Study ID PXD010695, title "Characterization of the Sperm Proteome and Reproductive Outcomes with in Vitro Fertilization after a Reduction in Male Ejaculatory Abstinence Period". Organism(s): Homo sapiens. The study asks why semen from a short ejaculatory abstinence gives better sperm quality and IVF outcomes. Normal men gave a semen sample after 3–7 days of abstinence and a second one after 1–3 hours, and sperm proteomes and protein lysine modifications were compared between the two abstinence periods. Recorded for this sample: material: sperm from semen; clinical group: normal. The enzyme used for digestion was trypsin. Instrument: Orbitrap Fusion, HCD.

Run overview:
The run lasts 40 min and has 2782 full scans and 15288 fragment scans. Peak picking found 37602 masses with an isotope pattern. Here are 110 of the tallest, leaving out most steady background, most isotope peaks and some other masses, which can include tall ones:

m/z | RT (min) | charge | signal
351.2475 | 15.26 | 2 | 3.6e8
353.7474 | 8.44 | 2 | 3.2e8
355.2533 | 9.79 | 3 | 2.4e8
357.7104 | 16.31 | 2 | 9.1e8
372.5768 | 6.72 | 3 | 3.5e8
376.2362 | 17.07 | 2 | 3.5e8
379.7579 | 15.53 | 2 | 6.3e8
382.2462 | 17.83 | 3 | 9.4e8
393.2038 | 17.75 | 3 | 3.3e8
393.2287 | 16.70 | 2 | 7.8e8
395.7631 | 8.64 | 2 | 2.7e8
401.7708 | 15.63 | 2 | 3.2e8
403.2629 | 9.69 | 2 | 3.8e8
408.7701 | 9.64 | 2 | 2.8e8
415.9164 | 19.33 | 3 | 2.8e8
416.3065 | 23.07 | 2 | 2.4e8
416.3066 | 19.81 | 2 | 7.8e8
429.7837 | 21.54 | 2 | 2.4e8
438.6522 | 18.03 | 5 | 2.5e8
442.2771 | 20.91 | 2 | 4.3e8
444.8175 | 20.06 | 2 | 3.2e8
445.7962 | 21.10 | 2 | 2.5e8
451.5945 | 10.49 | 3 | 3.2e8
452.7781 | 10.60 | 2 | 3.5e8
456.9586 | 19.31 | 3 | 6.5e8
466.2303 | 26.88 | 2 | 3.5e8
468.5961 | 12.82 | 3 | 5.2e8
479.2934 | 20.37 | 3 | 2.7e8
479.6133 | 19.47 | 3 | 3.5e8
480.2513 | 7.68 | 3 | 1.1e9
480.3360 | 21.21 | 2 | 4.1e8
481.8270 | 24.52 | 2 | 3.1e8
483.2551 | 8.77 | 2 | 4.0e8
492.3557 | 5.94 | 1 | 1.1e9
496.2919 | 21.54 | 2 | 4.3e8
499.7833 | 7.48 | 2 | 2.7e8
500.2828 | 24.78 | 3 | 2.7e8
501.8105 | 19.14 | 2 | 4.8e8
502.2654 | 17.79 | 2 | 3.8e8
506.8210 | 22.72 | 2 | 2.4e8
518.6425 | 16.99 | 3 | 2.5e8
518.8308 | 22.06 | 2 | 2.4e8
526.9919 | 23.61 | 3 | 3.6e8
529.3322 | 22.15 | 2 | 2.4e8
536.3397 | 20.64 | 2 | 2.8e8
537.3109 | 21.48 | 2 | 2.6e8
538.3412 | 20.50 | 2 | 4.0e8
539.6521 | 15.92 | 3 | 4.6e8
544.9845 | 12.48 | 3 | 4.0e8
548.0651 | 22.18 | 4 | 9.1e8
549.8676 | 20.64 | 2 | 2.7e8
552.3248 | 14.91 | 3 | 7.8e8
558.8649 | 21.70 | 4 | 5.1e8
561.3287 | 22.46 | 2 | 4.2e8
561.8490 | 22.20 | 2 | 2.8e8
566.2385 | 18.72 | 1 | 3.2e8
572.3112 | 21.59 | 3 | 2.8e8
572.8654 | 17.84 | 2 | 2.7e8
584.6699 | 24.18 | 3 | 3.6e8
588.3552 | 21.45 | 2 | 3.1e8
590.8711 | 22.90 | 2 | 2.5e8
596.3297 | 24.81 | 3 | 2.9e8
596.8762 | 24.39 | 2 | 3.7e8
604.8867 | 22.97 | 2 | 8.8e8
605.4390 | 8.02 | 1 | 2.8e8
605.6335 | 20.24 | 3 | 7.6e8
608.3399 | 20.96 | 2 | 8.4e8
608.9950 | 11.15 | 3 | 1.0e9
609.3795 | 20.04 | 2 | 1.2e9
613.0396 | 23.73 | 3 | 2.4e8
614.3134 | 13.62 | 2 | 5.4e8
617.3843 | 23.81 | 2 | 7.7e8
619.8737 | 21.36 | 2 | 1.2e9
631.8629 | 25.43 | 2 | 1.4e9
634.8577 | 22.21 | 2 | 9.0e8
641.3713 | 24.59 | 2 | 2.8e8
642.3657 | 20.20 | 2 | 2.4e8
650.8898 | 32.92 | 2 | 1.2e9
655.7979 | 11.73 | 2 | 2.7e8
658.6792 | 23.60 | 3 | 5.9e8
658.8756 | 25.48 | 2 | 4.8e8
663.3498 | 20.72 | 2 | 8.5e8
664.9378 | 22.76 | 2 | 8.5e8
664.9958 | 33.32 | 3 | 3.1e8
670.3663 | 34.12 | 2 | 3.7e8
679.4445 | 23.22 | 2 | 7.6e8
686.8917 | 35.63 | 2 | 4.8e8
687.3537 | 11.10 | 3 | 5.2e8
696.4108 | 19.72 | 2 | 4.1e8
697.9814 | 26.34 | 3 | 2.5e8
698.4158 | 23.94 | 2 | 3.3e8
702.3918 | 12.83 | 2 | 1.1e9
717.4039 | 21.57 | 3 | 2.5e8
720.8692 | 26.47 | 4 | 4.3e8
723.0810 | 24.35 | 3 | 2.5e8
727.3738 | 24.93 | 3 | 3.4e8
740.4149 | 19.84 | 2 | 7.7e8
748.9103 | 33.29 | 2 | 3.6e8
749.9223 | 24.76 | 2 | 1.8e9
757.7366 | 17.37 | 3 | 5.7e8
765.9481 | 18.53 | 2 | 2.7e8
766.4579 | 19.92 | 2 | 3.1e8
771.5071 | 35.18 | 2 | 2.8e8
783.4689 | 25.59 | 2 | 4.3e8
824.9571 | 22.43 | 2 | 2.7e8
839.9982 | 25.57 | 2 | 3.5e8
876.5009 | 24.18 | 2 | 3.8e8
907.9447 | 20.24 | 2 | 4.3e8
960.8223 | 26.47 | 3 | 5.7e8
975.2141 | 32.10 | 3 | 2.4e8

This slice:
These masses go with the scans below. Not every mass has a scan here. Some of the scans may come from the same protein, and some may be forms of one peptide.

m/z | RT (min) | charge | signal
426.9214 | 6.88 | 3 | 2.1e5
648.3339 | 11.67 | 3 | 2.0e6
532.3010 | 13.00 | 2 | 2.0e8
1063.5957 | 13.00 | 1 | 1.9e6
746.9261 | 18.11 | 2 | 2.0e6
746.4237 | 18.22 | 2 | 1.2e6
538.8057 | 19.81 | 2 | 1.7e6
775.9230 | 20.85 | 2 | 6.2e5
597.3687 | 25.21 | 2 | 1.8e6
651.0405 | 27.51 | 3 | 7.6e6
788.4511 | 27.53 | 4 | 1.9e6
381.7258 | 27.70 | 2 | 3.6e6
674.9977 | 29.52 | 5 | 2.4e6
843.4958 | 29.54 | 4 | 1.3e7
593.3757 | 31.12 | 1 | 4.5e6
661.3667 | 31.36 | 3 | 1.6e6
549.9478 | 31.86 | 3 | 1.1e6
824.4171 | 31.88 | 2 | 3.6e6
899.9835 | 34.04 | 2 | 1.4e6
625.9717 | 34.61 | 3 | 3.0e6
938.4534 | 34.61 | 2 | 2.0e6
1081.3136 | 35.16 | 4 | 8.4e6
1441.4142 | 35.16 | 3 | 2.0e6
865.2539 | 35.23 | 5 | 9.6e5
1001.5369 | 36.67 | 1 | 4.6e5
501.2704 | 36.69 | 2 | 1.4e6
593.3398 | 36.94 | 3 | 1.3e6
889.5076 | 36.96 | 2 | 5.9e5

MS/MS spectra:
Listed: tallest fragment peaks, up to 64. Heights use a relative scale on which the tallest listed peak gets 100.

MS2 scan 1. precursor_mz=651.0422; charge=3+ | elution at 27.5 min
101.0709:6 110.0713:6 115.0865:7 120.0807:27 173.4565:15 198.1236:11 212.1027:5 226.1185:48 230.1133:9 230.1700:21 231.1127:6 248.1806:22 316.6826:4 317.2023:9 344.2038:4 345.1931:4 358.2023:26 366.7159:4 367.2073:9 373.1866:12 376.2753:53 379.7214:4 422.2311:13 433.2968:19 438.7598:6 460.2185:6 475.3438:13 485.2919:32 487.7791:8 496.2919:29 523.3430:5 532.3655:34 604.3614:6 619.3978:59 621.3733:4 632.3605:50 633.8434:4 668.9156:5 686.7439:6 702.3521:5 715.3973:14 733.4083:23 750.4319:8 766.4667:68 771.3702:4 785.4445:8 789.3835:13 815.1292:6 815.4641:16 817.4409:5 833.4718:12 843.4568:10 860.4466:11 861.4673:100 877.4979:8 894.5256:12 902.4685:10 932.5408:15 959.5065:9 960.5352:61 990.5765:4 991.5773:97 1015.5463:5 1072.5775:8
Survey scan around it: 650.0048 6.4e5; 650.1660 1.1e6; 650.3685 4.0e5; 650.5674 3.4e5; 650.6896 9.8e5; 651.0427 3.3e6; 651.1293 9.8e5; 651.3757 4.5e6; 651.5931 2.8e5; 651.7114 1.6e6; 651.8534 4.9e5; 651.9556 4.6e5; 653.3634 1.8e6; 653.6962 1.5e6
Peptide: not identified

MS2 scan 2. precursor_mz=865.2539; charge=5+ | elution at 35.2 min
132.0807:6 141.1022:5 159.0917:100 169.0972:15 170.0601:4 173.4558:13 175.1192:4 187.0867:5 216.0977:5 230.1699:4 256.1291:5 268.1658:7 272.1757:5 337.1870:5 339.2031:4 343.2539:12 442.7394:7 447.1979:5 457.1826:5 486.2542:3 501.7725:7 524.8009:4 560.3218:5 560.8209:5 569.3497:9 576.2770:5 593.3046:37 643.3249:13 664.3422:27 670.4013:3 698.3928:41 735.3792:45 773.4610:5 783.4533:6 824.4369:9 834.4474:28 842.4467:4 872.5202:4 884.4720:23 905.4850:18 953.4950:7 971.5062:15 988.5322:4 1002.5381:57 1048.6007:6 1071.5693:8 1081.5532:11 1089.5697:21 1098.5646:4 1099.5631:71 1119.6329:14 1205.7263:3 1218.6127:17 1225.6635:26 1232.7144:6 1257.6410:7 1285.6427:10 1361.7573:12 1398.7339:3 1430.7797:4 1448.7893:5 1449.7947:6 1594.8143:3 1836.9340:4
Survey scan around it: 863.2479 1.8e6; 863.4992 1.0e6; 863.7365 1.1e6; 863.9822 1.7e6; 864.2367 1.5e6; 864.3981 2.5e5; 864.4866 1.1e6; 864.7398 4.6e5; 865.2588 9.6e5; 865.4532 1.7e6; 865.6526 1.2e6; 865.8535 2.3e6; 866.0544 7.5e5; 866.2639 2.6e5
Peptide: [TMT6plex]-LPEEWSQWLGGSSWPGYVRPLPPAAIESPAVAAPAYSR
Est. probability: 90%
Competing matches: n/a
Ions assigned:
141.1022 → int(PA-CO)
159.0917 → Imm-W
169.0972 → int(PA)
175.1192 → y1
216.0977 → int(SQ)
230.1699 → whole tag
256.1291 → int(SPA)
268.1658 → int(PAV)
337.1870 → int(PPAA)
339.2031 → int(PAVA)
343.2539 → b1
501.7725 → y10^2
569.3497 → b3
576.2770 → y5-NH3
593.3046 → y5
664.3422 → y6
670.4013 → a4
698.3928 → b4
735.3792 → y7
834.4474 → y8
884.4720 → b5
905.4850 → y9
953.4950 → b6-H2O
971.5062 → b6
1002.5381 → y10
1071.5693 → a7
1081.5532 → b7-H2O
1089.5697 → y11
1099.5631 → b7
1218.6127 → y12
1225.6635 → y24^2
1257.6410 → a8
1285.6427 → b8
1398.7339 → b9

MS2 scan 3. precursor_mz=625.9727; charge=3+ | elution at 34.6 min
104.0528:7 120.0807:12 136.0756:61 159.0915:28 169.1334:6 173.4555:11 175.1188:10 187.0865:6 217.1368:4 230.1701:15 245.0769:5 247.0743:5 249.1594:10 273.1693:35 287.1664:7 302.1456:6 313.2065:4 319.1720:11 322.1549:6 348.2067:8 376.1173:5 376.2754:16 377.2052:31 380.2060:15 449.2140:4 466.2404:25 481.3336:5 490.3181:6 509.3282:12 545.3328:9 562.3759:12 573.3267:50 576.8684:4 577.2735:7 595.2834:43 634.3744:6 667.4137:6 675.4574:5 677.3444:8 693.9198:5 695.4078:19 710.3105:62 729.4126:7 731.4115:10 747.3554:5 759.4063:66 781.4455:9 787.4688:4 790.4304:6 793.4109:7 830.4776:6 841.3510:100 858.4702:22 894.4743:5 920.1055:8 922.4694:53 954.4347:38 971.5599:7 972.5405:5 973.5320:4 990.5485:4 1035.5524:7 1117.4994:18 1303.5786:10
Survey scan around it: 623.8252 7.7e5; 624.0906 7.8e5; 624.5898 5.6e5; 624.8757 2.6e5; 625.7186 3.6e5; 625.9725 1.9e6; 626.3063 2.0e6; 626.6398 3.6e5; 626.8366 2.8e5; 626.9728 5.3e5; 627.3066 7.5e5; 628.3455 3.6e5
Peptide: [TMT6plex]-M[Oxidation]PVWYIMDEFGSR
Est. probability: 99%
Competing matches: n/a
Ions assigned:
104.0528 → Imm-M
120.0807 → Imm-F
136.0756 → Imm-Y
159.0915 → Imm-W
175.1188 → y1
230.1701 → whole tag
245.0769 → int(DE)
247.0743 → int(MD)
302.1456 → y3-NH3
319.1720 → y3
376.1173 → int(MDE)
377.2052 → b1
449.2140 → y4-NH3
466.2404 → y4
509.3282 → b3-CH4SO
545.3328 → a3
573.3267 → b3
577.2735 → y5-H2O
595.2834 → y5
695.4078 → b4-CH4SO
710.3105 → y6
731.4115 → a4
759.4063 → b4
841.3510 → y7
858.4702 → b5-CH4SO
894.4743 → a5
922.4694 → b5
954.4347 → y8
971.5599 → b6-CH4SO
1035.5524 → b6
1117.4994 → y9
1303.5786 → y10
Apparently also in the isolation window: [TMT6plex]-FGQDIISPLLSVK[TMT6plex], charge 3, m/z 625.72; its peaks: y1 376.2754, y3 562.3759, y4 675.4574, b4 677.3444, b5 790.4304, b7 990.5485

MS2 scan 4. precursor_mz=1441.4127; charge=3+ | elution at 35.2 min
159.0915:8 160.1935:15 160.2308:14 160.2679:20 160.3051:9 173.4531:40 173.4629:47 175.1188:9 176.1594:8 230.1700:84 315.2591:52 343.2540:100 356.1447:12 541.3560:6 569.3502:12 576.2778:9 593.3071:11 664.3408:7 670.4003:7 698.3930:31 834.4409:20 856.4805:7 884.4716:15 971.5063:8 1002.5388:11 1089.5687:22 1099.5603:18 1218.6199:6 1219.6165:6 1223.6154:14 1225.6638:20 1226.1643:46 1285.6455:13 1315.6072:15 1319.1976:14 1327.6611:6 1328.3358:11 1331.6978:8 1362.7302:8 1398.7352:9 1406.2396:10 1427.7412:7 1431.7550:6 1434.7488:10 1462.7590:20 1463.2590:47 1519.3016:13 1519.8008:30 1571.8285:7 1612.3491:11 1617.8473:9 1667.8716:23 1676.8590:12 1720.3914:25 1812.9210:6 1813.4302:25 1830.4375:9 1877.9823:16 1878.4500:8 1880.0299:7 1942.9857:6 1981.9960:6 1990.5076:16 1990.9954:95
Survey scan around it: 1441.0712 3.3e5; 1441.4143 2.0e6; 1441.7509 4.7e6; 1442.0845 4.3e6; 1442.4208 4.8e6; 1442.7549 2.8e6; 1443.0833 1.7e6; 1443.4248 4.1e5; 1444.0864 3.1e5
The same neutral mass as scan 2, at another charge and at about the same time. The peaks in common include that scan's y1, y5, y6, y8, y10, y11, y12 and y24^2.
Peptide: [TMT6plex]-LPEEWSQWLGGSSWPGYVRPLPPAAIESPAVAAPAYSR
Est. probability: 99%
Competing matches: n/a
Ions assigned:
159.0915 → Imm-W
175.1188 → y1
230.1700 → whole tag
315.2591 → a1
343.2540 → b1
356.1447 → int(PEE)
541.3560 → a3
569.3502 → b3
576.2778 → y5-NH3
593.3071 → y5
664.3408 → y6
670.4003 → a4
698.3930 → b4
834.4409 → y8
856.4805 → a5
884.4716 → b5
971.5063 → b6
1002.5388 → y10
1089.5687 → y11
1099.5603 → b7
1218.6199 → y12
1219.6165 → y12 13C
1225.6638 → y24^2
1226.1643 → y24^2 13C
1285.6455 → b8
1331.6978 → y13
1398.7352 → b9
1462.7590 → y29^2
1463.2590 → y29^2 13C
1519.3016 → y30^2
1519.8008 → y30^2 13C
1612.3491 → y31^2
1667.8716 → y17
1812.9210 → y34^2
1813.4302 → y34^2 13C
1981.9960 → y37-NH3^2
1990.5076 → y37^2

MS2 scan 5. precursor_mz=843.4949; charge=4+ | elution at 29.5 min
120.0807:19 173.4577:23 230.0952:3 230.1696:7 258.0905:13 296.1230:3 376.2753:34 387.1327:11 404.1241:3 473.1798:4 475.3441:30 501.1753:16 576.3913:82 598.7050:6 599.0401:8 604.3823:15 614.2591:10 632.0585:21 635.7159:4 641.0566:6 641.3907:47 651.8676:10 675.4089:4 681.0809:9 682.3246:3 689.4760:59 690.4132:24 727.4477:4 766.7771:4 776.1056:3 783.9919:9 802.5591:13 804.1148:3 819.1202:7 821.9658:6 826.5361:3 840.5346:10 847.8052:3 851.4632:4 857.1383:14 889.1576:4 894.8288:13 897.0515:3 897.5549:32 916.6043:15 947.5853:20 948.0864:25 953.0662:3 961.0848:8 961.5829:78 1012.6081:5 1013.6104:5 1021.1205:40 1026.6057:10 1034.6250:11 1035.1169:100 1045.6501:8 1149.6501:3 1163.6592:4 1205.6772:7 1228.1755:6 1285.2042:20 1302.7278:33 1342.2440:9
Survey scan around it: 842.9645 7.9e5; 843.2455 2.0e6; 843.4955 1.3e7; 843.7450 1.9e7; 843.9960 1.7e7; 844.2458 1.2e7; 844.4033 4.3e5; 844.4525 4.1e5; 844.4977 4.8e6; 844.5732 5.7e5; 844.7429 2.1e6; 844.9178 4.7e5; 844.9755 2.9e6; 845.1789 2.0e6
Peptide: [TMT6plex]-K[TMT6plex]LSQERPGVLLNQFPC[Carbamidomethyl]ENLLTVK[TMT6plex]
Est. probability: 99%
Competing matches: n/a
Ions assigned:
120.0807 → Imm-F
230.0952 → int(PC[Carbamidomethyl]-CO)
230.1696 → whole tag
258.0905 → int(PC[Carbamidomethyl])
376.2753 → y1
387.1327 → int(PC[Carbamidomethyl]E)
404.1241 → int(C[Carbamidomethyl]EN)
475.3441 → y2
501.1753 → int(PC[Carbamidomethyl]EN)
576.3913 → y3
598.7050 → b12^3
599.0401 → b12^3 13C
614.2591 → int(PC[Carbamidomethyl]ENL)
641.3907 → b13^3
651.8676 → y9^2
689.4760 → y4
690.4132 → b14^3
727.4477 → b9^2
776.1056 → b16^3
783.9919 → b10^2
802.5591 → y5
819.1202 → b17^3
840.5346 → b11^2
857.1383 → b18^3
894.8288 → b19^3
897.5549 → b12^2
916.6043 → y6
953.0662 → b13-NH3^2
961.5829 → b13^2
1026.6057 → b14-NH3^2
1035.1169 → b14^2
1045.6501 → y7
1163.6592 → b16^2
1205.6772 → y8
1228.1755 → b17^2
1285.2042 → b18^2
1302.7278 → y9

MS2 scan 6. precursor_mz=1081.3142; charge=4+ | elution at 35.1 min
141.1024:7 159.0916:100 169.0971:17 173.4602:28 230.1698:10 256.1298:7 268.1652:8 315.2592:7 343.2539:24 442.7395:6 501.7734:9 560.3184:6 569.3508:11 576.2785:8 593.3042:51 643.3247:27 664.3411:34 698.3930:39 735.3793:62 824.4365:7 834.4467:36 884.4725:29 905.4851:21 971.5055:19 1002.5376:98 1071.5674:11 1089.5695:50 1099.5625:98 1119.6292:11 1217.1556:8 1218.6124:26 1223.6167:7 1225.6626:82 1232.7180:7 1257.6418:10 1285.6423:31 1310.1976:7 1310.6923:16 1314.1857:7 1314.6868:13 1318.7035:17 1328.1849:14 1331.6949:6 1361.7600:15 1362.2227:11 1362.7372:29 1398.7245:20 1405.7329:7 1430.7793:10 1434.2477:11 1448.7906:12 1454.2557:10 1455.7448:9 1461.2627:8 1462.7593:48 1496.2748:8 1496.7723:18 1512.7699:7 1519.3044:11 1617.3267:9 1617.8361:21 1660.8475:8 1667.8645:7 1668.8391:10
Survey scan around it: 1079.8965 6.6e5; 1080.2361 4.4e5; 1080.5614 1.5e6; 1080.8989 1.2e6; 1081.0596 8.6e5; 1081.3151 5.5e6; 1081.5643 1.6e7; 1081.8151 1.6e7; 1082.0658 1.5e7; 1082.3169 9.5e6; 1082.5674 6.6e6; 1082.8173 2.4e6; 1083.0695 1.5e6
The same neutral mass as scan 2, in a different charge state and at about the same time. The peaks in common include that scan's y7, y8, y9, y10, y10^2, y11, y12 and y24^2.
Peptide: [TMT6plex]-LPEEWSQWLGGSSWPGYVRPLPPAAIESPAVAAPAYSR
Est. probability: 99%
Competing matches: n/a
Ions assigned:
141.1024 → int(PA-CO)
159.0916 → Imm-W
169.0971 → int(PA)
230.1698 → whole tag
256.1298 → int(SPA)
268.1652 → int(PAV)
315.2592 → a1
343.2539 → b1
501.7734 → y10^2
569.3508 → b3
576.2785 → y5-NH3
593.3042 → y5
664.3411 → y6
698.3930 → b4
735.3793 → y7
834.4467 → y8
884.4725 → b5
905.4851 → y9
971.5055 → b6
1002.5376 → y10
1071.5674 → y11-H2O
1089.5695 → y11
1099.5625 → b7
1217.1556 → y24-NH3^2
1218.6124 → y12
1225.6626 → y24^2
1257.6418 → a8
1285.6423 → b8
1310.1976 → y25-NH3^2
1310.6923 → y25-NH3^2 13C
1318.7035 → y25^2
1328.1849 → b21^2
1331.6949 → y13
1362.2227 → y26^2
1398.7245 → b9
1405.7329 → y27^2
1434.2477 → y28^2
1454.2557 → y29-NH3^2
1455.7448 → b10
1462.7593 → y29^2
1496.2748 → b25^2
1496.7723 → b25^2 13C
1512.7699 → b11
1519.3044 → y30^2
1617.3267 → b27^2
1617.8361 → b27^2 13C
1660.8475 → b28^2
1667.8645 → y17

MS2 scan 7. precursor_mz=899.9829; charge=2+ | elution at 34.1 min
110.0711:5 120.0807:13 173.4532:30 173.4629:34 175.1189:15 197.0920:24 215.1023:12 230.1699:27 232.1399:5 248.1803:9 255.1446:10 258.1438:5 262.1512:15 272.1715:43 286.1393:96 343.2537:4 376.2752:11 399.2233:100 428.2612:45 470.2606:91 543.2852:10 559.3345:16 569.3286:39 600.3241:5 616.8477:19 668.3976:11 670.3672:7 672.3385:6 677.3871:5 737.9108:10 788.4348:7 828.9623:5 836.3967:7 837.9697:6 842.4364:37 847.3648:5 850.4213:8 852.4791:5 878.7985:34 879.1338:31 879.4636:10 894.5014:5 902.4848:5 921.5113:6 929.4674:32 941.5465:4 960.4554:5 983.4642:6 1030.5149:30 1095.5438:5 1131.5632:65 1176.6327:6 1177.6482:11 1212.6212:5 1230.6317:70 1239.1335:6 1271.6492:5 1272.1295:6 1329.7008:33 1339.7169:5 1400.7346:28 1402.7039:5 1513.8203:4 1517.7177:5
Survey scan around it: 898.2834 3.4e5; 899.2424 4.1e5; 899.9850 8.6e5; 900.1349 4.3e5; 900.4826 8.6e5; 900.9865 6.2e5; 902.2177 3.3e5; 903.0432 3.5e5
Peptide: [Acetyl]-TAALAVVTTSGLEDGVPR
Est. probability: 99%
Competing matches: n/a
Ions assigned:
175.1189 → y1
197.0920 → b2-H2O
215.1023 → b2
255.1446 → y2-NH3
258.1438 → a3
272.1715 → y2
286.1393 → b3
399.2233 → b4
428.2612 → y4
470.2606 → b5
543.2852 → y5
569.3286 → b6
668.3976 → b7
842.4364 → y8
852.4791 → b9-H2O
929.4674 → y9
1030.5149 → y10
1131.5632 → y11
1212.6212 → y12-H2O
1230.6317 → y12
1329.7008 → y13
1400.7346 → y14
1513.8203 → y15

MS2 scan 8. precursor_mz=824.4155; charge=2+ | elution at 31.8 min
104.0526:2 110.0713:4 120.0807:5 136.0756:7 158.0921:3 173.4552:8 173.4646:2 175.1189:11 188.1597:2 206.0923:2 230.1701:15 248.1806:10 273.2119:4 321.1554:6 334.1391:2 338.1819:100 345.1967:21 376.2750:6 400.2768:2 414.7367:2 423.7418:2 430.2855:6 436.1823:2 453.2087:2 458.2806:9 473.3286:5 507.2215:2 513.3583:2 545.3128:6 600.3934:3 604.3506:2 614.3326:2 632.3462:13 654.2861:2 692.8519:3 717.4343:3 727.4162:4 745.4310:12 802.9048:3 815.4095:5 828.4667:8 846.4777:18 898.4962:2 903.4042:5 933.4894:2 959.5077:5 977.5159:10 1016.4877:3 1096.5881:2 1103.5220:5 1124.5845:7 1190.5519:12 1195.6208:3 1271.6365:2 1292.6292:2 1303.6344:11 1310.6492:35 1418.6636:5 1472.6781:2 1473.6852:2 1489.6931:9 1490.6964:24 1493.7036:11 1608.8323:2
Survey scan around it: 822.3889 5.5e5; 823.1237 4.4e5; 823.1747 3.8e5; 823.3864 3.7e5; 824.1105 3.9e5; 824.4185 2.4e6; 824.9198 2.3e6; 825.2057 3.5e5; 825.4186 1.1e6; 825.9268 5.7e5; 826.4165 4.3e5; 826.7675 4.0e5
Peptide: [TMT6plex]-DISSITMFADYR
Est. probability: 99%
Competing matches: n/a
Ions assigned:
104.0526 → Imm-M
120.0807 → Imm-F
136.0756 → Imm-Y
158.0921 → y1-NH3
175.1189 → y1
230.1701 → whole tag
321.1554 → y2-NH3
334.1391 → int(FAD)
338.1819 → y2
345.1967 → b1
430.2855 → a2
436.1823 → y3-NH3
453.2087 → y3
458.2806 → b2
507.2215 → y4-NH3
545.3128 → b3
604.3506 → a4
614.3326 → b4-H2O
632.3462 → b4
654.2861 → y5-NH3
717.4343 → a5
727.4162 → b5-H2O
745.4310 → b5
815.4095 → parent-H2O^2
828.4667 → b6-H2O
846.4777 → b6
903.4042 → y7
959.5077 → b7-H2O
977.5159 → b7
1016.4877 → y8
1096.5881 → a8
1103.5220 → y9
1124.5845 → b8
1190.5519 → y10
1195.6208 → b9
1292.6292 → b10-H2O
1303.6344 → y11
1310.6492 → b10

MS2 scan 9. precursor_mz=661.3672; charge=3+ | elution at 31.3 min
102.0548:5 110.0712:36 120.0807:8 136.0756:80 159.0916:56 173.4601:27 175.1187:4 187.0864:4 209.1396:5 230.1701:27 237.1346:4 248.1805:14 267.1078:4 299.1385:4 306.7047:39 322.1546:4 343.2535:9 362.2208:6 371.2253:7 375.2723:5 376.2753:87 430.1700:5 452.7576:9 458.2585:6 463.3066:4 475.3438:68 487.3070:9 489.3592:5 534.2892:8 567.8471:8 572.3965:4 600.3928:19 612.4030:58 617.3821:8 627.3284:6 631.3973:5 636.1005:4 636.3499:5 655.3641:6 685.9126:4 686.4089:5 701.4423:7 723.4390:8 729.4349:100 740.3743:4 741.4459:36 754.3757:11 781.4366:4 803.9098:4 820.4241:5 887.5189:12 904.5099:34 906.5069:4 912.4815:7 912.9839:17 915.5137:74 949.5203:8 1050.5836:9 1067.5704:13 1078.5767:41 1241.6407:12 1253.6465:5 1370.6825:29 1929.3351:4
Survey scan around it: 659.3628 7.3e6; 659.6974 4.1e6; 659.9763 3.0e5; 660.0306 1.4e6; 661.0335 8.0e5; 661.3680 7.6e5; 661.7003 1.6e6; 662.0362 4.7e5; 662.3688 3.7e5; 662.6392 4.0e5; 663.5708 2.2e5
Peptide: [TMT6plex]-IGSLEWYYEHVK[TMT6plex]
Est. probability: 99%
Competing matches: n/a
Ions assigned:
102.0548 → Imm-E
110.0712 → Imm-H
136.0756 → Imm-Y
159.0916 → Imm-W
209.1396 → int(HV-CO)
230.1701 → whole tag
237.1346 → int(HV)
267.1078 → int(EH)
306.7047 → y3^2
343.2535 → b1
362.2208 → y4-H2O^2
371.2253 → y4^2
376.2753 → y1
430.1700 → int(YEH)
452.7576 → y5^2
475.3438 → y2
487.3070 → b3
534.2892 → y6^2
572.3965 → a4
600.3928 → b4
612.4030 → y3
627.3284 → y7^2
655.3641 → parent-H2O^3
701.4423 → a5
723.4390 → y4-H2O
729.4349 → b5
741.4459 → y4
754.3757 → b10^2
803.9098 → b11^2
820.4241 → y11^2
887.5189 → a6
904.5099 → y5
915.5137 → b6
1050.5836 → a7
1067.5704 → y6
1078.5767 → b7
1241.6407 → b8
1253.6465 → y7
1370.6825 → b9

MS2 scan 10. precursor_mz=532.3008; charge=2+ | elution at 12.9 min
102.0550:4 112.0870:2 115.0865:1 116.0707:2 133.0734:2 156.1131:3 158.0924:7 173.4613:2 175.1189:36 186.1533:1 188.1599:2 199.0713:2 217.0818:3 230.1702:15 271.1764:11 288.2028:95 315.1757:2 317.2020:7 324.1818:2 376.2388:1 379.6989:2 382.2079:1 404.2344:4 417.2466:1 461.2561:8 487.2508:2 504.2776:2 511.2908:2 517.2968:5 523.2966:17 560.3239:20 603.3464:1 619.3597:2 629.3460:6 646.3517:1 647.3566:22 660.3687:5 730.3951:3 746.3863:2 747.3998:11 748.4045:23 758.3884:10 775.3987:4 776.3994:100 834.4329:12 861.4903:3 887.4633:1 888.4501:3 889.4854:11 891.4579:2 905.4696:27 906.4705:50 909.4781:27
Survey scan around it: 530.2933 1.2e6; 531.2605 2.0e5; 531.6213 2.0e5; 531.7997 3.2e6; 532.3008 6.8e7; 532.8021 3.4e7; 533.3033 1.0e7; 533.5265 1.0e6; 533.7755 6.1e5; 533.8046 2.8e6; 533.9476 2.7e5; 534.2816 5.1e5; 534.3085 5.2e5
Peptide: [TMT6plex]-SSGVSEIR
Est. probability: 99%
Competing matches: n/a
Ions assigned:
102.0550 → Imm-E
112.0870 → Imm-R-NH3
158.0924 → y1-NH3
175.1189 → y1
199.0713 → int(SE-H2O)
217.0818 → int(SE)
230.1702 → whole tag
271.1764 → y2-NH3
288.2028 → y2
317.2020 → b1
376.2388 → a2
404.2344 → b2
417.2466 → y3
461.2561 → b3
487.2508 → y4-NH3
504.2776 → y4
523.2966 → parent-H2O^2
560.3239 → b4
603.3464 → y5
619.3597 → a5
629.3460 → b5-H2O
647.3566 → b5
660.3687 → y6
747.3998 → y7
748.4045 → a6
758.3884 → b6-H2O
776.3994 → b6
861.4903 → a7
889.4854 → b7

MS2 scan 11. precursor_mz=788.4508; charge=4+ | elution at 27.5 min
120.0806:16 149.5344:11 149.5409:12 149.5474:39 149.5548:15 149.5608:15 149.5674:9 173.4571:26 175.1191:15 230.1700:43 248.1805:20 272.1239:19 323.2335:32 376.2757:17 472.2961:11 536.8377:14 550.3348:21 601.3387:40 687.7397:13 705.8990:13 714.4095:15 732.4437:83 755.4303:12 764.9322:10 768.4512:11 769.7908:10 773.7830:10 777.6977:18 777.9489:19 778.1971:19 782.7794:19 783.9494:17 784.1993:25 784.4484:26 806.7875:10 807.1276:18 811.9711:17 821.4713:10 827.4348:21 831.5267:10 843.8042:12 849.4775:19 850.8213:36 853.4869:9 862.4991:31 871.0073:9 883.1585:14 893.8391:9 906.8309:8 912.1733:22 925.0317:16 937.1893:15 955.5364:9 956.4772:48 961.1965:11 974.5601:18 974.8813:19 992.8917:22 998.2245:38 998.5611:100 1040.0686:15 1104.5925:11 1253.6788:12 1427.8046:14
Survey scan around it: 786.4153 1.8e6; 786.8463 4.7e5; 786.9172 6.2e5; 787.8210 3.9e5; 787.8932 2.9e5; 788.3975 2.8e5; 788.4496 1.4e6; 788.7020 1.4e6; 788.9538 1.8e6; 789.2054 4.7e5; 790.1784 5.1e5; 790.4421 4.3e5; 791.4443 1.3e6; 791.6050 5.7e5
Peptide: [TMT6plex]-LEEPEEPK[TMT6plex]VLTPEEQLADK[TMT6plex]LR
Est. probability: 99%
Competing matches: n/a
Ions assigned:
175.1191 → y1
230.1700 → whole tag
323.2335 → y3^2
472.2961 → b2
536.8377 → y7^2
601.3387 → b3
705.8990 → b8^2
714.4095 → y10^2
732.4437 → y15^3
755.4303 → b9^2
764.9322 → y11^2
783.9494 → parent-H2O^4
784.1993 → parent-NH3^4
784.4484 → parent-NH3^4 13C
811.9711 → b10^2
821.4713 → y12^2
827.4348 → b5
831.5267 → y5
850.8213 → y18^3
853.4869 → b11-H2O^2
862.4991 → b11^2
871.0073 → y13^2
893.8391 → y19^3
956.4772 → b6
992.8917 → b20^3
1040.0686 → b14^2
1253.6788 → b18^2
1427.8046 → y10

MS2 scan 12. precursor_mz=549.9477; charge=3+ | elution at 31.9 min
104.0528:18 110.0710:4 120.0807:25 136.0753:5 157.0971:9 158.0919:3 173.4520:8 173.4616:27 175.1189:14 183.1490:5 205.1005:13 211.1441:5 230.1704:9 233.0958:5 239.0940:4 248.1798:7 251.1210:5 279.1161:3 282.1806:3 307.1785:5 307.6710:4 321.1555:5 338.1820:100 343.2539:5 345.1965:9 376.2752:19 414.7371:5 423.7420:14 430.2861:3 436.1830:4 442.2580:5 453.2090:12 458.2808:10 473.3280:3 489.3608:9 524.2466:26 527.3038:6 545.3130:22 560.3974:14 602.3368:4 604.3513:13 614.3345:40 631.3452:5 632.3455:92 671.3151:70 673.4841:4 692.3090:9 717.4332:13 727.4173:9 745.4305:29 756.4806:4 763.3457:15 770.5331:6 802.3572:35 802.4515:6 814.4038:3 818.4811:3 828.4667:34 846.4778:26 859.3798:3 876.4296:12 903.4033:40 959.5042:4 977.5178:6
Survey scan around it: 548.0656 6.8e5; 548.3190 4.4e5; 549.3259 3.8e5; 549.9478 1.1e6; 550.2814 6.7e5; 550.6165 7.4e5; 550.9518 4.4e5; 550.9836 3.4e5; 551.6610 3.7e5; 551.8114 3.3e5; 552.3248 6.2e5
The same neutral mass as scan 8, in a different charge state and at about the same time. Shared peaks include that scan's b4, b5, b6, b7, y1, y2, y3 and y7.
Peptide: [TMT6plex]-DISSITMFADYR
Est. probability: 99%
Competing matches: n/a
Ions assigned:
104.0528 → Imm-M
120.0807 → Imm-F
136.0753 → Imm-Y
158.0919 → y1-NH3
175.1189 → y1
205.1005 → int(TM-CO)
230.1704 → whole tag
233.0958 → int(TM)
251.1210 → int(MF-CO)
279.1161 → int(MF)
321.1555 → y2-NH3
338.1820 → y2
345.1965 → b1
430.2861 → a2
436.1830 → y3-NH3
453.2090 → y3
458.2808 → b2
524.2466 → y4
527.3038 → b3-H2O
545.3130 → b3
604.3513 → a4
614.3345 → b4-H2O
632.3455 → b4
671.3151 → y5
717.4332 → a5
727.4173 → b5-H2O
745.4305 → b5
802.3572 → y6
818.4811 → a6
828.4667 → b6-H2O
846.4778 → b6
903.4033 → y7
959.5042 → b7-H2O
977.5178 → b7

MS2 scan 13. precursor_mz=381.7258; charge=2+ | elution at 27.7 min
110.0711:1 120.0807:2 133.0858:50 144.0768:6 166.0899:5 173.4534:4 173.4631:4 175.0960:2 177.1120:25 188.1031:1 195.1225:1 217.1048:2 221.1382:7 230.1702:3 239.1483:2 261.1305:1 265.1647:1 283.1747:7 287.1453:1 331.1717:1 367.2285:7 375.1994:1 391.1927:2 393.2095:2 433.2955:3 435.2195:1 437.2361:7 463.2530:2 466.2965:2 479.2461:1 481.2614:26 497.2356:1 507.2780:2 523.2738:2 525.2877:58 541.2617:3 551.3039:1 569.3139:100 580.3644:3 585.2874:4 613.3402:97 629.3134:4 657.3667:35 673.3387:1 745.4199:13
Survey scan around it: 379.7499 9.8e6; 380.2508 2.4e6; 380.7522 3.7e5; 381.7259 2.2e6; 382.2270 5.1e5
Peptide: none found

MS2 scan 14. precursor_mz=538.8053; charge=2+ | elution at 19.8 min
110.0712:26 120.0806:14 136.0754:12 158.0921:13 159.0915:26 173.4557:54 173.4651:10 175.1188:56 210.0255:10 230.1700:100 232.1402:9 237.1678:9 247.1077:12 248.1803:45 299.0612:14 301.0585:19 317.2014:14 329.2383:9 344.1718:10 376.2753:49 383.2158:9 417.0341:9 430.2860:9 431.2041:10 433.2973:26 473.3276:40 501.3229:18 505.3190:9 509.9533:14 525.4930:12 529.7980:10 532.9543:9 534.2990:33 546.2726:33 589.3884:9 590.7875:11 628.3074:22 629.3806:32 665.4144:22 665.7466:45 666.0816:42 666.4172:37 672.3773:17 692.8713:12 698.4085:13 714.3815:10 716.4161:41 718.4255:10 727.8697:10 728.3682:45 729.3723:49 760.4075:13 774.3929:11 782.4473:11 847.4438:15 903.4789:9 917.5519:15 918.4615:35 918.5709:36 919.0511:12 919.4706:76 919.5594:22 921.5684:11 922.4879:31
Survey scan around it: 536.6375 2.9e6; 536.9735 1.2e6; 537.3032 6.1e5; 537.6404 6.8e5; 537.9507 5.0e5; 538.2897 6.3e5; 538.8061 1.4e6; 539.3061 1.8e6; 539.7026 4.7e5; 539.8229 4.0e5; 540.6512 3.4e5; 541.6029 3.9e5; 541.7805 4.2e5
Peptide: [TMT6plex]-SLAQSWR
Est. probability: 99%
Competing matches: n/a
Ions assigned:
158.0921 → y1-NH3
159.0915 → Imm-W
175.1188 → y1
230.1700 → whole tag
317.2014 → b1
344.1718 → y2-NH3
430.2860 → b2
431.2041 → y3-NH3
473.3276 → a3
501.3229 → b3
529.7980 → parent-H2O^2
629.3806 → b4
698.4085 → b5-H2O
716.4161 → b5
760.4075 → y6

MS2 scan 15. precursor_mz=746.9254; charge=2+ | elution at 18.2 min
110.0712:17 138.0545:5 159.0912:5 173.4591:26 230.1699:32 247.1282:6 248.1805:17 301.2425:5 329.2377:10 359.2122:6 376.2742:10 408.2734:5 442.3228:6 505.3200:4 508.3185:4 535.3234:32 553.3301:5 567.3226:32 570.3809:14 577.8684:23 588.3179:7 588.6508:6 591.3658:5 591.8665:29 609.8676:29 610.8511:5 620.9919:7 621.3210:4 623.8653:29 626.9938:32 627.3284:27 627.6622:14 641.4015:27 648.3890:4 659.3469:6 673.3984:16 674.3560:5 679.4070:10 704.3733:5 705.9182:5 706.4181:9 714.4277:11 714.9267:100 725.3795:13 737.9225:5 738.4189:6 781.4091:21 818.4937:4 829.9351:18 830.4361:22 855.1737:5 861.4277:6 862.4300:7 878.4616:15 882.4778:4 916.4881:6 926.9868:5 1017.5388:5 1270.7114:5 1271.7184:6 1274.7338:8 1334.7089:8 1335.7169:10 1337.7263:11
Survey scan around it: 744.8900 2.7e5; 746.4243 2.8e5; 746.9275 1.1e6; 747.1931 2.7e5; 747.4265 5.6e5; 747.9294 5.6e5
Peptide: [TMT6plex]-EISDAVGQSK[TMT6plex] via the M+1 peak
Est. probability: 65%
Competing matches: [TMT6plex]-EQTSVSGAQK[TMT6plex] (5%)
Ions assigned for the first candidate:
230.1699 → whole tag
359.2122 → b1
376.2742 → y1
567.3226 → y9^2
591.3658 → y3
648.3890 → y4
674.3560 → b4
818.4937 → y6
916.4881 → y7-NH3

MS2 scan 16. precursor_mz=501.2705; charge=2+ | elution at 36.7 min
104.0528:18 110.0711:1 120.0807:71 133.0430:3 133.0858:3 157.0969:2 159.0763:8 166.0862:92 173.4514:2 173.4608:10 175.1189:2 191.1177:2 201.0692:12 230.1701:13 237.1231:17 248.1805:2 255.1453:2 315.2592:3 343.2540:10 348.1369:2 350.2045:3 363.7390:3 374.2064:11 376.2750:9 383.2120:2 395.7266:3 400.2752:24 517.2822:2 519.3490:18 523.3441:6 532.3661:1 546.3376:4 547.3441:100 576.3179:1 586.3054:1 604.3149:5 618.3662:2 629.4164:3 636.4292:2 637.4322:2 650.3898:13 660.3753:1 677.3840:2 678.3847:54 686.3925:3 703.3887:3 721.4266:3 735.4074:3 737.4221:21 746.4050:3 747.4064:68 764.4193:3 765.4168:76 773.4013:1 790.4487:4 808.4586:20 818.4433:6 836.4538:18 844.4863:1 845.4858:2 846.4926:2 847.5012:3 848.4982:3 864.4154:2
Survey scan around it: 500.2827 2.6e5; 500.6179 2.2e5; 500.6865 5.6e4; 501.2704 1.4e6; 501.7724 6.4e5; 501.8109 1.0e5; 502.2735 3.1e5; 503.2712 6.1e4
Peptide: [TMT6plex]-LGFMSAF
Est. probability: 98%
Competing matches: n/a
Ions assigned:
104.0528 → Imm-M
120.0807 → Imm-F
159.0763 → int(SA)
166.0862 → y1
230.1701 → whole tag
237.1231 → y2
315.2592 → a1
343.2540 → b1
400.2752 → b2
519.3490 → a3
547.3441 → b3
650.3898 → a4
660.3753 → b4-H2O
678.3847 → b4
737.4221 → a5
747.4064 → b5-H2O
765.4168 → b5
808.4586 → a6
818.4433 → b6-H2O
836.4538 → b6

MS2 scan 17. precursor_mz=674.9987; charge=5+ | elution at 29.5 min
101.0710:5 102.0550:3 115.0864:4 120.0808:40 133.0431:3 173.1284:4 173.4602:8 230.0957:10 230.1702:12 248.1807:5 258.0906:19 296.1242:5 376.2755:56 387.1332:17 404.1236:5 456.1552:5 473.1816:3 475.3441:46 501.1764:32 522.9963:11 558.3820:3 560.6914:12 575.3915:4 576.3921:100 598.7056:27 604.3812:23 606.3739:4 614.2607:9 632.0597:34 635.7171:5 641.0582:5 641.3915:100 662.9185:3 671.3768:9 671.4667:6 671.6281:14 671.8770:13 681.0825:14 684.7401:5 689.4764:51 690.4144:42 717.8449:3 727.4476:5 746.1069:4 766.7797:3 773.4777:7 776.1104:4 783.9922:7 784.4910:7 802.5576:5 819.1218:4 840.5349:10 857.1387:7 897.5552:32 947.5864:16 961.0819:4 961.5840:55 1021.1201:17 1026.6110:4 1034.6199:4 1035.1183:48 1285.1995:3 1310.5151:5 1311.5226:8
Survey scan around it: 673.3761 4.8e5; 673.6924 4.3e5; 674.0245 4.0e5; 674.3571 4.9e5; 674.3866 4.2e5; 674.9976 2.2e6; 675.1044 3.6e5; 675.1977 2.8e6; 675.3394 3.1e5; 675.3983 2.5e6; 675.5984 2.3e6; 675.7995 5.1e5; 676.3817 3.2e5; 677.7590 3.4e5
Same neutral mass as scan 5, at another charge and at about the same time. The peaks in common include that scan's b17^3, b18^2, b18^3, y1, y2, y3, y4 and y5.
Peptide: [TMT6plex]-K[TMT6plex]LSQERPGVLLNQFPC[Carbamidomethyl]ENLLTVK[TMT6plex]
Est. probability: 99%
Competing matches: n/a
Ions assigned:
101.0710 → Imm-Q
102.0550 → Imm-E
120.0808 → Imm-F
133.0431 → Imm-C(cam)
230.0957 → int(PC[Carbamidomethyl]-CO)
230.1702 → whole tag
258.0906 → int(PC[Carbamidomethyl])
376.2755 → y1
387.1332 → int(PC[Carbamidomethyl]E)
404.1236 → int(C[Carbamidomethyl]EN)
475.3441 → y2
501.1764 → int(PC[Carbamidomethyl]EN)
522.9963 → b10^3
558.3820 → y3-H2O
560.6914 → b11^3
576.3921 → y3
598.7056 → b12^3
614.2607 → int(PC[Carbamidomethyl]ENL)
641.3915 → b13^3
671.4667 → y4-H2O
689.4764 → y4
690.4144 → b14^3
727.4476 → b9^2
776.1104 → b16^3
783.9922 → b10^2
784.4910 → b10^2 13C
802.5576 → y5
819.1218 → b17^3
840.5349 → b11^2
857.1387 → b18^3
897.5552 → b12^2
961.5840 → b13^2
1026.6110 → b14-NH3^2
1035.1183 → b14^2
1285.1995 → b18^2

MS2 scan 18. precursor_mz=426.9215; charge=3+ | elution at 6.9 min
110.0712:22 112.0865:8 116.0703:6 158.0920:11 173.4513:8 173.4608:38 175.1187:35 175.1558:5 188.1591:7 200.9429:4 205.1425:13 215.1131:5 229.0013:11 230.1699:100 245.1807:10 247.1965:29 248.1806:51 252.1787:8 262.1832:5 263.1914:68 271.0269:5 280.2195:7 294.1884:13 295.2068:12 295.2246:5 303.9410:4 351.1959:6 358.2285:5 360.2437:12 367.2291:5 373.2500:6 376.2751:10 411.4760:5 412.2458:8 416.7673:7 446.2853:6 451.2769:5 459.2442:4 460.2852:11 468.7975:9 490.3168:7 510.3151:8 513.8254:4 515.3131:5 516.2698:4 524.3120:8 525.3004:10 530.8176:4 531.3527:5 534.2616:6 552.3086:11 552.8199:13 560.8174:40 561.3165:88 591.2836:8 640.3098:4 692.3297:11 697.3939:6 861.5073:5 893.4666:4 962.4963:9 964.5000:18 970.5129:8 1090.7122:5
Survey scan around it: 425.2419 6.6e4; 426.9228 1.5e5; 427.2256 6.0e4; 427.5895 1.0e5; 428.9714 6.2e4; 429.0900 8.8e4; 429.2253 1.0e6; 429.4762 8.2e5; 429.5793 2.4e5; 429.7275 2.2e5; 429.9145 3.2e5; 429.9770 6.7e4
Peptide: [TMT6plex]-K[TMT6plex]TGSSQGR
Est. probability: 90%
Competing matches: n/a
Ions assigned:
112.0865 → Imm-R-NH3
158.0920 → y1-NH3
175.1187 → y1
215.1131 → y2-NH3
230.1699 → whole tag
373.2500 → b3^2
416.7673 → b4^2
451.2769 → b5-H2O^2
460.2852 → b5^2
524.3120 → b6^2
534.2616 → y5
552.8199 → b7^2
591.2836 → y6
692.3297 → y7

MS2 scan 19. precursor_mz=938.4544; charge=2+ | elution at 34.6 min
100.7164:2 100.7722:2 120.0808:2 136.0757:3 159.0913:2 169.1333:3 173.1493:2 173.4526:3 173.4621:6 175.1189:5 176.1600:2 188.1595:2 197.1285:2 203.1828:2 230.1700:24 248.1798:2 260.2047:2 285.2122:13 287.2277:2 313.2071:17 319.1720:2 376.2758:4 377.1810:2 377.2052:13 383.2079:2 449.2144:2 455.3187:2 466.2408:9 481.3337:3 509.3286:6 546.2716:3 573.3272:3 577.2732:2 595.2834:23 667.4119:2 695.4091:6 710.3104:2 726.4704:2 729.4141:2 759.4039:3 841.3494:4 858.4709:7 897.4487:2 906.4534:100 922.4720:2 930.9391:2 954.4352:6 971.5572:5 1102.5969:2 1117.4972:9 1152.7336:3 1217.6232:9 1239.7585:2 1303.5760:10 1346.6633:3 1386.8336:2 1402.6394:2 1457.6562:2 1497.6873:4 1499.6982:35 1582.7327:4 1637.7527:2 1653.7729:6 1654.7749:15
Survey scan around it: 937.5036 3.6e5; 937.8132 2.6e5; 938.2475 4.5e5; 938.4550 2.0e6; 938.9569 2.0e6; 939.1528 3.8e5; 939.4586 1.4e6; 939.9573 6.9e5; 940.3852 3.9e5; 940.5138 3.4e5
Same neutral mass as scan 3, at another charge and at about the same time. Recurring here: scan 3's y3, y4, y5, y6, y7, y8, y9 and y10.
Peptide: [TMT6plex]-M[Oxidation]PVWYIMDEFGSR
Est. probability: 99%
Competing matches: n/a
Ions assigned:
120.0808 → Imm-F
136.0757 → Imm-Y
159.0913 → Imm-W
175.1189 → y1
230.1700 → whole tag
319.1720 → y3
377.2052 → b1
383.2079 → int(PVW)
449.2144 → y4-NH3
466.2408 → y4
509.3286 → b3-CH4SO
546.2716 → int(PVWY)
573.3272 → b3
577.2732 → y5-H2O
595.2834 → y5
695.4091 → b4-CH4SO
710.3104 → y6
759.4039 → b4
841.3494 → y7
858.4709 → b5-CH4SO
906.4534 → parent-CH4SO^2
922.4720 → b5
954.4352 → y8
971.5572 → b6-CH4SO
1102.5969 → b7-CH4SO
1117.4972 → y9
1217.6232 → b8-CH4SO
1303.5760 → y10
1346.6633 → b9-CH4SO
1402.6394 → y11
1499.6982 → y12

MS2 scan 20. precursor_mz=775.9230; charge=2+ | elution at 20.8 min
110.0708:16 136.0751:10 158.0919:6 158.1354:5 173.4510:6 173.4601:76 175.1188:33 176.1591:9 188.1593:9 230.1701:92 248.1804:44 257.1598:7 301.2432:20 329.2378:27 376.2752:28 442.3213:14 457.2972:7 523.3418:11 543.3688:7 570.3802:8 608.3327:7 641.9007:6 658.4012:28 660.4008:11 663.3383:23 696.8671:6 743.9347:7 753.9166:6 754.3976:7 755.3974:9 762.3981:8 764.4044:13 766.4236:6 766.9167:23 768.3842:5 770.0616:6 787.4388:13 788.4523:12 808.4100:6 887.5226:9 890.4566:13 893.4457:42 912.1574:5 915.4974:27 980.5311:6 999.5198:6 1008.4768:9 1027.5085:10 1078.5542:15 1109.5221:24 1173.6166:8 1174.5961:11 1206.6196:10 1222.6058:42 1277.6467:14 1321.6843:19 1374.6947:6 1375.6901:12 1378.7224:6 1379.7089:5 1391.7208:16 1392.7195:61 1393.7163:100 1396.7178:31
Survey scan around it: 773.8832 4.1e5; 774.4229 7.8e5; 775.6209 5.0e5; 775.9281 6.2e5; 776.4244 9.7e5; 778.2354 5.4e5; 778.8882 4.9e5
Peptide: [TMT6plex]-VLTDEQYQAVR
Est. probability: 99%
Competing matches: n/a
Ions assigned:
136.0751 → Imm-Y
158.0919 → y1-NH3
175.1188 → y1
230.1701 → whole tag
257.1598 → y2-NH3
301.2432 → a1
329.2378 → b1
442.3213 → b2
543.3688 → b3
658.4012 → b4
764.4044 → y6
766.9167 → parent-H2O^2
787.4388 → b5
893.4457 → y7
915.4974 → b6
1008.4768 → y8
1078.5542 → b7
1109.5221 → y9
1206.6196 → b8
1222.6058 → y10
1277.6467 → b9

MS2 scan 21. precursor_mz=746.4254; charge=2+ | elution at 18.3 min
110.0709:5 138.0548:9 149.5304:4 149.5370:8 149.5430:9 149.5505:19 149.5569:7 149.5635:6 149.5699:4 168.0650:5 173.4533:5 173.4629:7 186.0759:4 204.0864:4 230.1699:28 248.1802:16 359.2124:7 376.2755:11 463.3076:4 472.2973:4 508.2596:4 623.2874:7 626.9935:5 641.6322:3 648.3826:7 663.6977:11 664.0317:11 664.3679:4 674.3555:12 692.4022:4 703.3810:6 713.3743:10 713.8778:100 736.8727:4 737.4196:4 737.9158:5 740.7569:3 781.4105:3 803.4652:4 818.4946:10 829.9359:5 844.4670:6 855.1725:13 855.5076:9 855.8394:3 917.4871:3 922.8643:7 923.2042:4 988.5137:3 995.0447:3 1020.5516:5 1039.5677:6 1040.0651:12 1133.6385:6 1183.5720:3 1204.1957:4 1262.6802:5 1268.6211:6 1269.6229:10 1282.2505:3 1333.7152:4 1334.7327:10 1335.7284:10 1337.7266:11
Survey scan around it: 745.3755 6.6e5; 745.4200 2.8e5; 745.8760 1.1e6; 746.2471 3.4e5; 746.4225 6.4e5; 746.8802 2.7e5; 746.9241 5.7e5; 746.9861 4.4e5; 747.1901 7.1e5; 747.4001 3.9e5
Peptide: [TMT6plex]-EISDAVGQSK[TMT6plex]
Est. probability: 99%
Competing matches: n/a
Ions assigned:
230.1699 → whole tag
359.2124 → b1
376.2755 → y1
463.3076 → y2
472.2973 → b2
648.3826 → y4
674.3555 → b4
737.4196 → parent-H2O^2
737.9158 → parent-NH3^2
818.4946 → y6
844.4670 → b6
1020.5516 → y8
1133.6385 → y9

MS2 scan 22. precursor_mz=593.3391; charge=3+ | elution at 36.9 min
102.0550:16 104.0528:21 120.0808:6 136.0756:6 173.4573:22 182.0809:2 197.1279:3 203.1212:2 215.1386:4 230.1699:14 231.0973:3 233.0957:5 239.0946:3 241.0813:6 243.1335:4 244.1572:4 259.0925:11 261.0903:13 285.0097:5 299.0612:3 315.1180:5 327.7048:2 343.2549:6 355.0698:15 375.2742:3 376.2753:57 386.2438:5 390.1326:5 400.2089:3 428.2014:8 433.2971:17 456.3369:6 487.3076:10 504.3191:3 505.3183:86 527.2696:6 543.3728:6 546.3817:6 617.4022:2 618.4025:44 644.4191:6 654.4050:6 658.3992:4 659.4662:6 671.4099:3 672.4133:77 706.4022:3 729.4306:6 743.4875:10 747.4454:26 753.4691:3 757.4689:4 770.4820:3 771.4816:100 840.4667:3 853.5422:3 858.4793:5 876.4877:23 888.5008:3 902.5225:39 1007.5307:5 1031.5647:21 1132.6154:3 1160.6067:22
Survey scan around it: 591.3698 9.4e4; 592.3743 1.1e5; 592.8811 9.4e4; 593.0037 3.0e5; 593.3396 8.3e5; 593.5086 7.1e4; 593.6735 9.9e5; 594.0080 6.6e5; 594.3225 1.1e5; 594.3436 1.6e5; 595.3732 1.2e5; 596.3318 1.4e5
Peptide: [TMT6plex]-LLSEVMEELEK[TMT6plex]
Est. probability: 99%
Competing matches: n/a
Ions assigned:
102.0550 → Imm-E
104.0528 → Imm-M
215.1386 → int(EL-CO)
230.1699 → whole tag
231.0973 → int(EE-CO)
233.0957 → int(ME-CO)
241.0813 → int(EE-H2O)
243.1335 → int(EL)
244.1572 → y2-H2O^2
259.0925 → int(EE)
261.0903 → int(ME)
343.2549 → b1
376.2753 → y1
390.1326 → int(MEE)
456.3369 → b2
487.3076 → y2-H2O
505.3183 → y2
543.3728 → b3
618.4025 → y3
644.4191 → a4
654.4050 → b4-H2O
672.4133 → b4
729.4306 → y4-H2O
743.4875 → a5
747.4454 → y4
753.4691 → b5-H2O
771.4816 → b5
858.4793 → y5-H2O
876.4877 → y5
902.5225 → b6
1007.5307 → y6
1031.5647 → b7
1132.6154 → a8
1160.6067 → b8

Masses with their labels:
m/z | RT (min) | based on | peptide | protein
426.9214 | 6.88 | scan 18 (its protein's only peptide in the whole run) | [TMT6plex]-K[TMT6plex]TGSSQGR | OPHN1 (rests on one peptide)
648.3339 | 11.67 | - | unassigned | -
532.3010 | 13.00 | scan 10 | [TMT6plex]-SSGVSEIR | HSPB1
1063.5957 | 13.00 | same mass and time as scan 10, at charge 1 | [TMT6plex]-SSGVSEIR | HSPB1
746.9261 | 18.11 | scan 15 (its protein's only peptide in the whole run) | [TMT6plex]-EISDAVGQSK[TMT6plex] via the M+1 peak (uncertain) | TSGA13, if the peptide is right (rests on one peptide)
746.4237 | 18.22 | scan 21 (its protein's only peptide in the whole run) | [TMT6plex]-EISDAVGQSK[TMT6plex] | TSGA13 (rests on one peptide)
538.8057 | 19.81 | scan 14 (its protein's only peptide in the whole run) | [TMT6plex]-SLAQSWR | RPTOR (rests on one peptide)
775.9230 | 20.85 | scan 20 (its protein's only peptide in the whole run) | [TMT6plex]-VLTDEQYQAVR | PYCARD (rests on one peptide)
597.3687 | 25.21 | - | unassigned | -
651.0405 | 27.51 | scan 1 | unassigned | -
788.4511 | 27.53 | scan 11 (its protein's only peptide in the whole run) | [TMT6plex]-LEEPEEPK[TMT6plex]VLTPEEQLADK[TMT6plex]LR | EIF3J (rests on one peptide)
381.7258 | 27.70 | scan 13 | unassigned | -
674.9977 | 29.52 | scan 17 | [TMT6plex]-K[TMT6plex]LSQERPGVLLNQFPC[Carbamidomethyl]ENLLTVK[TMT6plex] | TTLL12
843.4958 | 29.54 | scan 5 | [TMT6plex]-K[TMT6plex]LSQERPGVLLNQFPC[Carbamidomethyl]ENLLTVK[TMT6plex] | TTLL12
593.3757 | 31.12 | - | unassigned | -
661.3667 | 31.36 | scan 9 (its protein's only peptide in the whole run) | [TMT6plex]-IGSLEWYYEHVK[TMT6plex] | MLPH (or a close relative) (rests on one peptide)
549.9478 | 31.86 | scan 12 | [TMT6plex]-DISSITMFADYR | QNG1
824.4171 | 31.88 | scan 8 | [TMT6plex]-DISSITMFADYR | QNG1
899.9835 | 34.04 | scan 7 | [Acetyl]-TAALAVVTTSGLEDGVPR | IFT57
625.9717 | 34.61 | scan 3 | [TMT6plex]-M[Oxidation]PVWYIMDEFGSR | TTLL12
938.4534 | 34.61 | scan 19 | [TMT6plex]-M[Oxidation]PVWYIMDEFGSR | TTLL12
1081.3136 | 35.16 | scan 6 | [TMT6plex]-LPEEWSQWLGGSSWPGYVRPLPPAAIESPAVAAPAYSR | HSPB1
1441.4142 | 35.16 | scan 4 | [TMT6plex]-LPEEWSQWLGGSSWPGYVRPLPPAAIESPAVAAPAYSR | HSPB1
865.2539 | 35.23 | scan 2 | [TMT6plex]-LPEEWSQWLGGSSWPGYVRPLPPAAIESPAVAAPAYSR | HSPB1
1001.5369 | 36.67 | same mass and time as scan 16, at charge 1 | [TMT6plex]-LGFMSAF | DLST
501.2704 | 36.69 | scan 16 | [TMT6plex]-LGFMSAF | DLST
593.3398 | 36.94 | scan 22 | [TMT6plex]-LLSEVMEELEK[TMT6plex] | IFT57
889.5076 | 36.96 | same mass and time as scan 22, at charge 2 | [TMT6plex]-LLSEVMEELEK[TMT6plex] | IFT57

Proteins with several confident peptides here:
- Scans 2, 4, 6 and 10: 2 peptides of Heat shock protein beta-1 (HSPB1, P04792). These scans cover residues 38-75 and 82-89 of its 205 residues.
- Scans 3, 5, 17 and 19: 2 peptides of Tubulin--tyrosine ligase-like protein 12 (TTLL12, Q14166). These scans cover residues 188-200 and 346-368 of its 644 residues.
- Scans 7 and 22: 2 peptides of Intraflagellar transport protein 57 homolog (IFT57, Q9NWB7). These scans cover residues 2-19 and 345-355 of its 429 residues.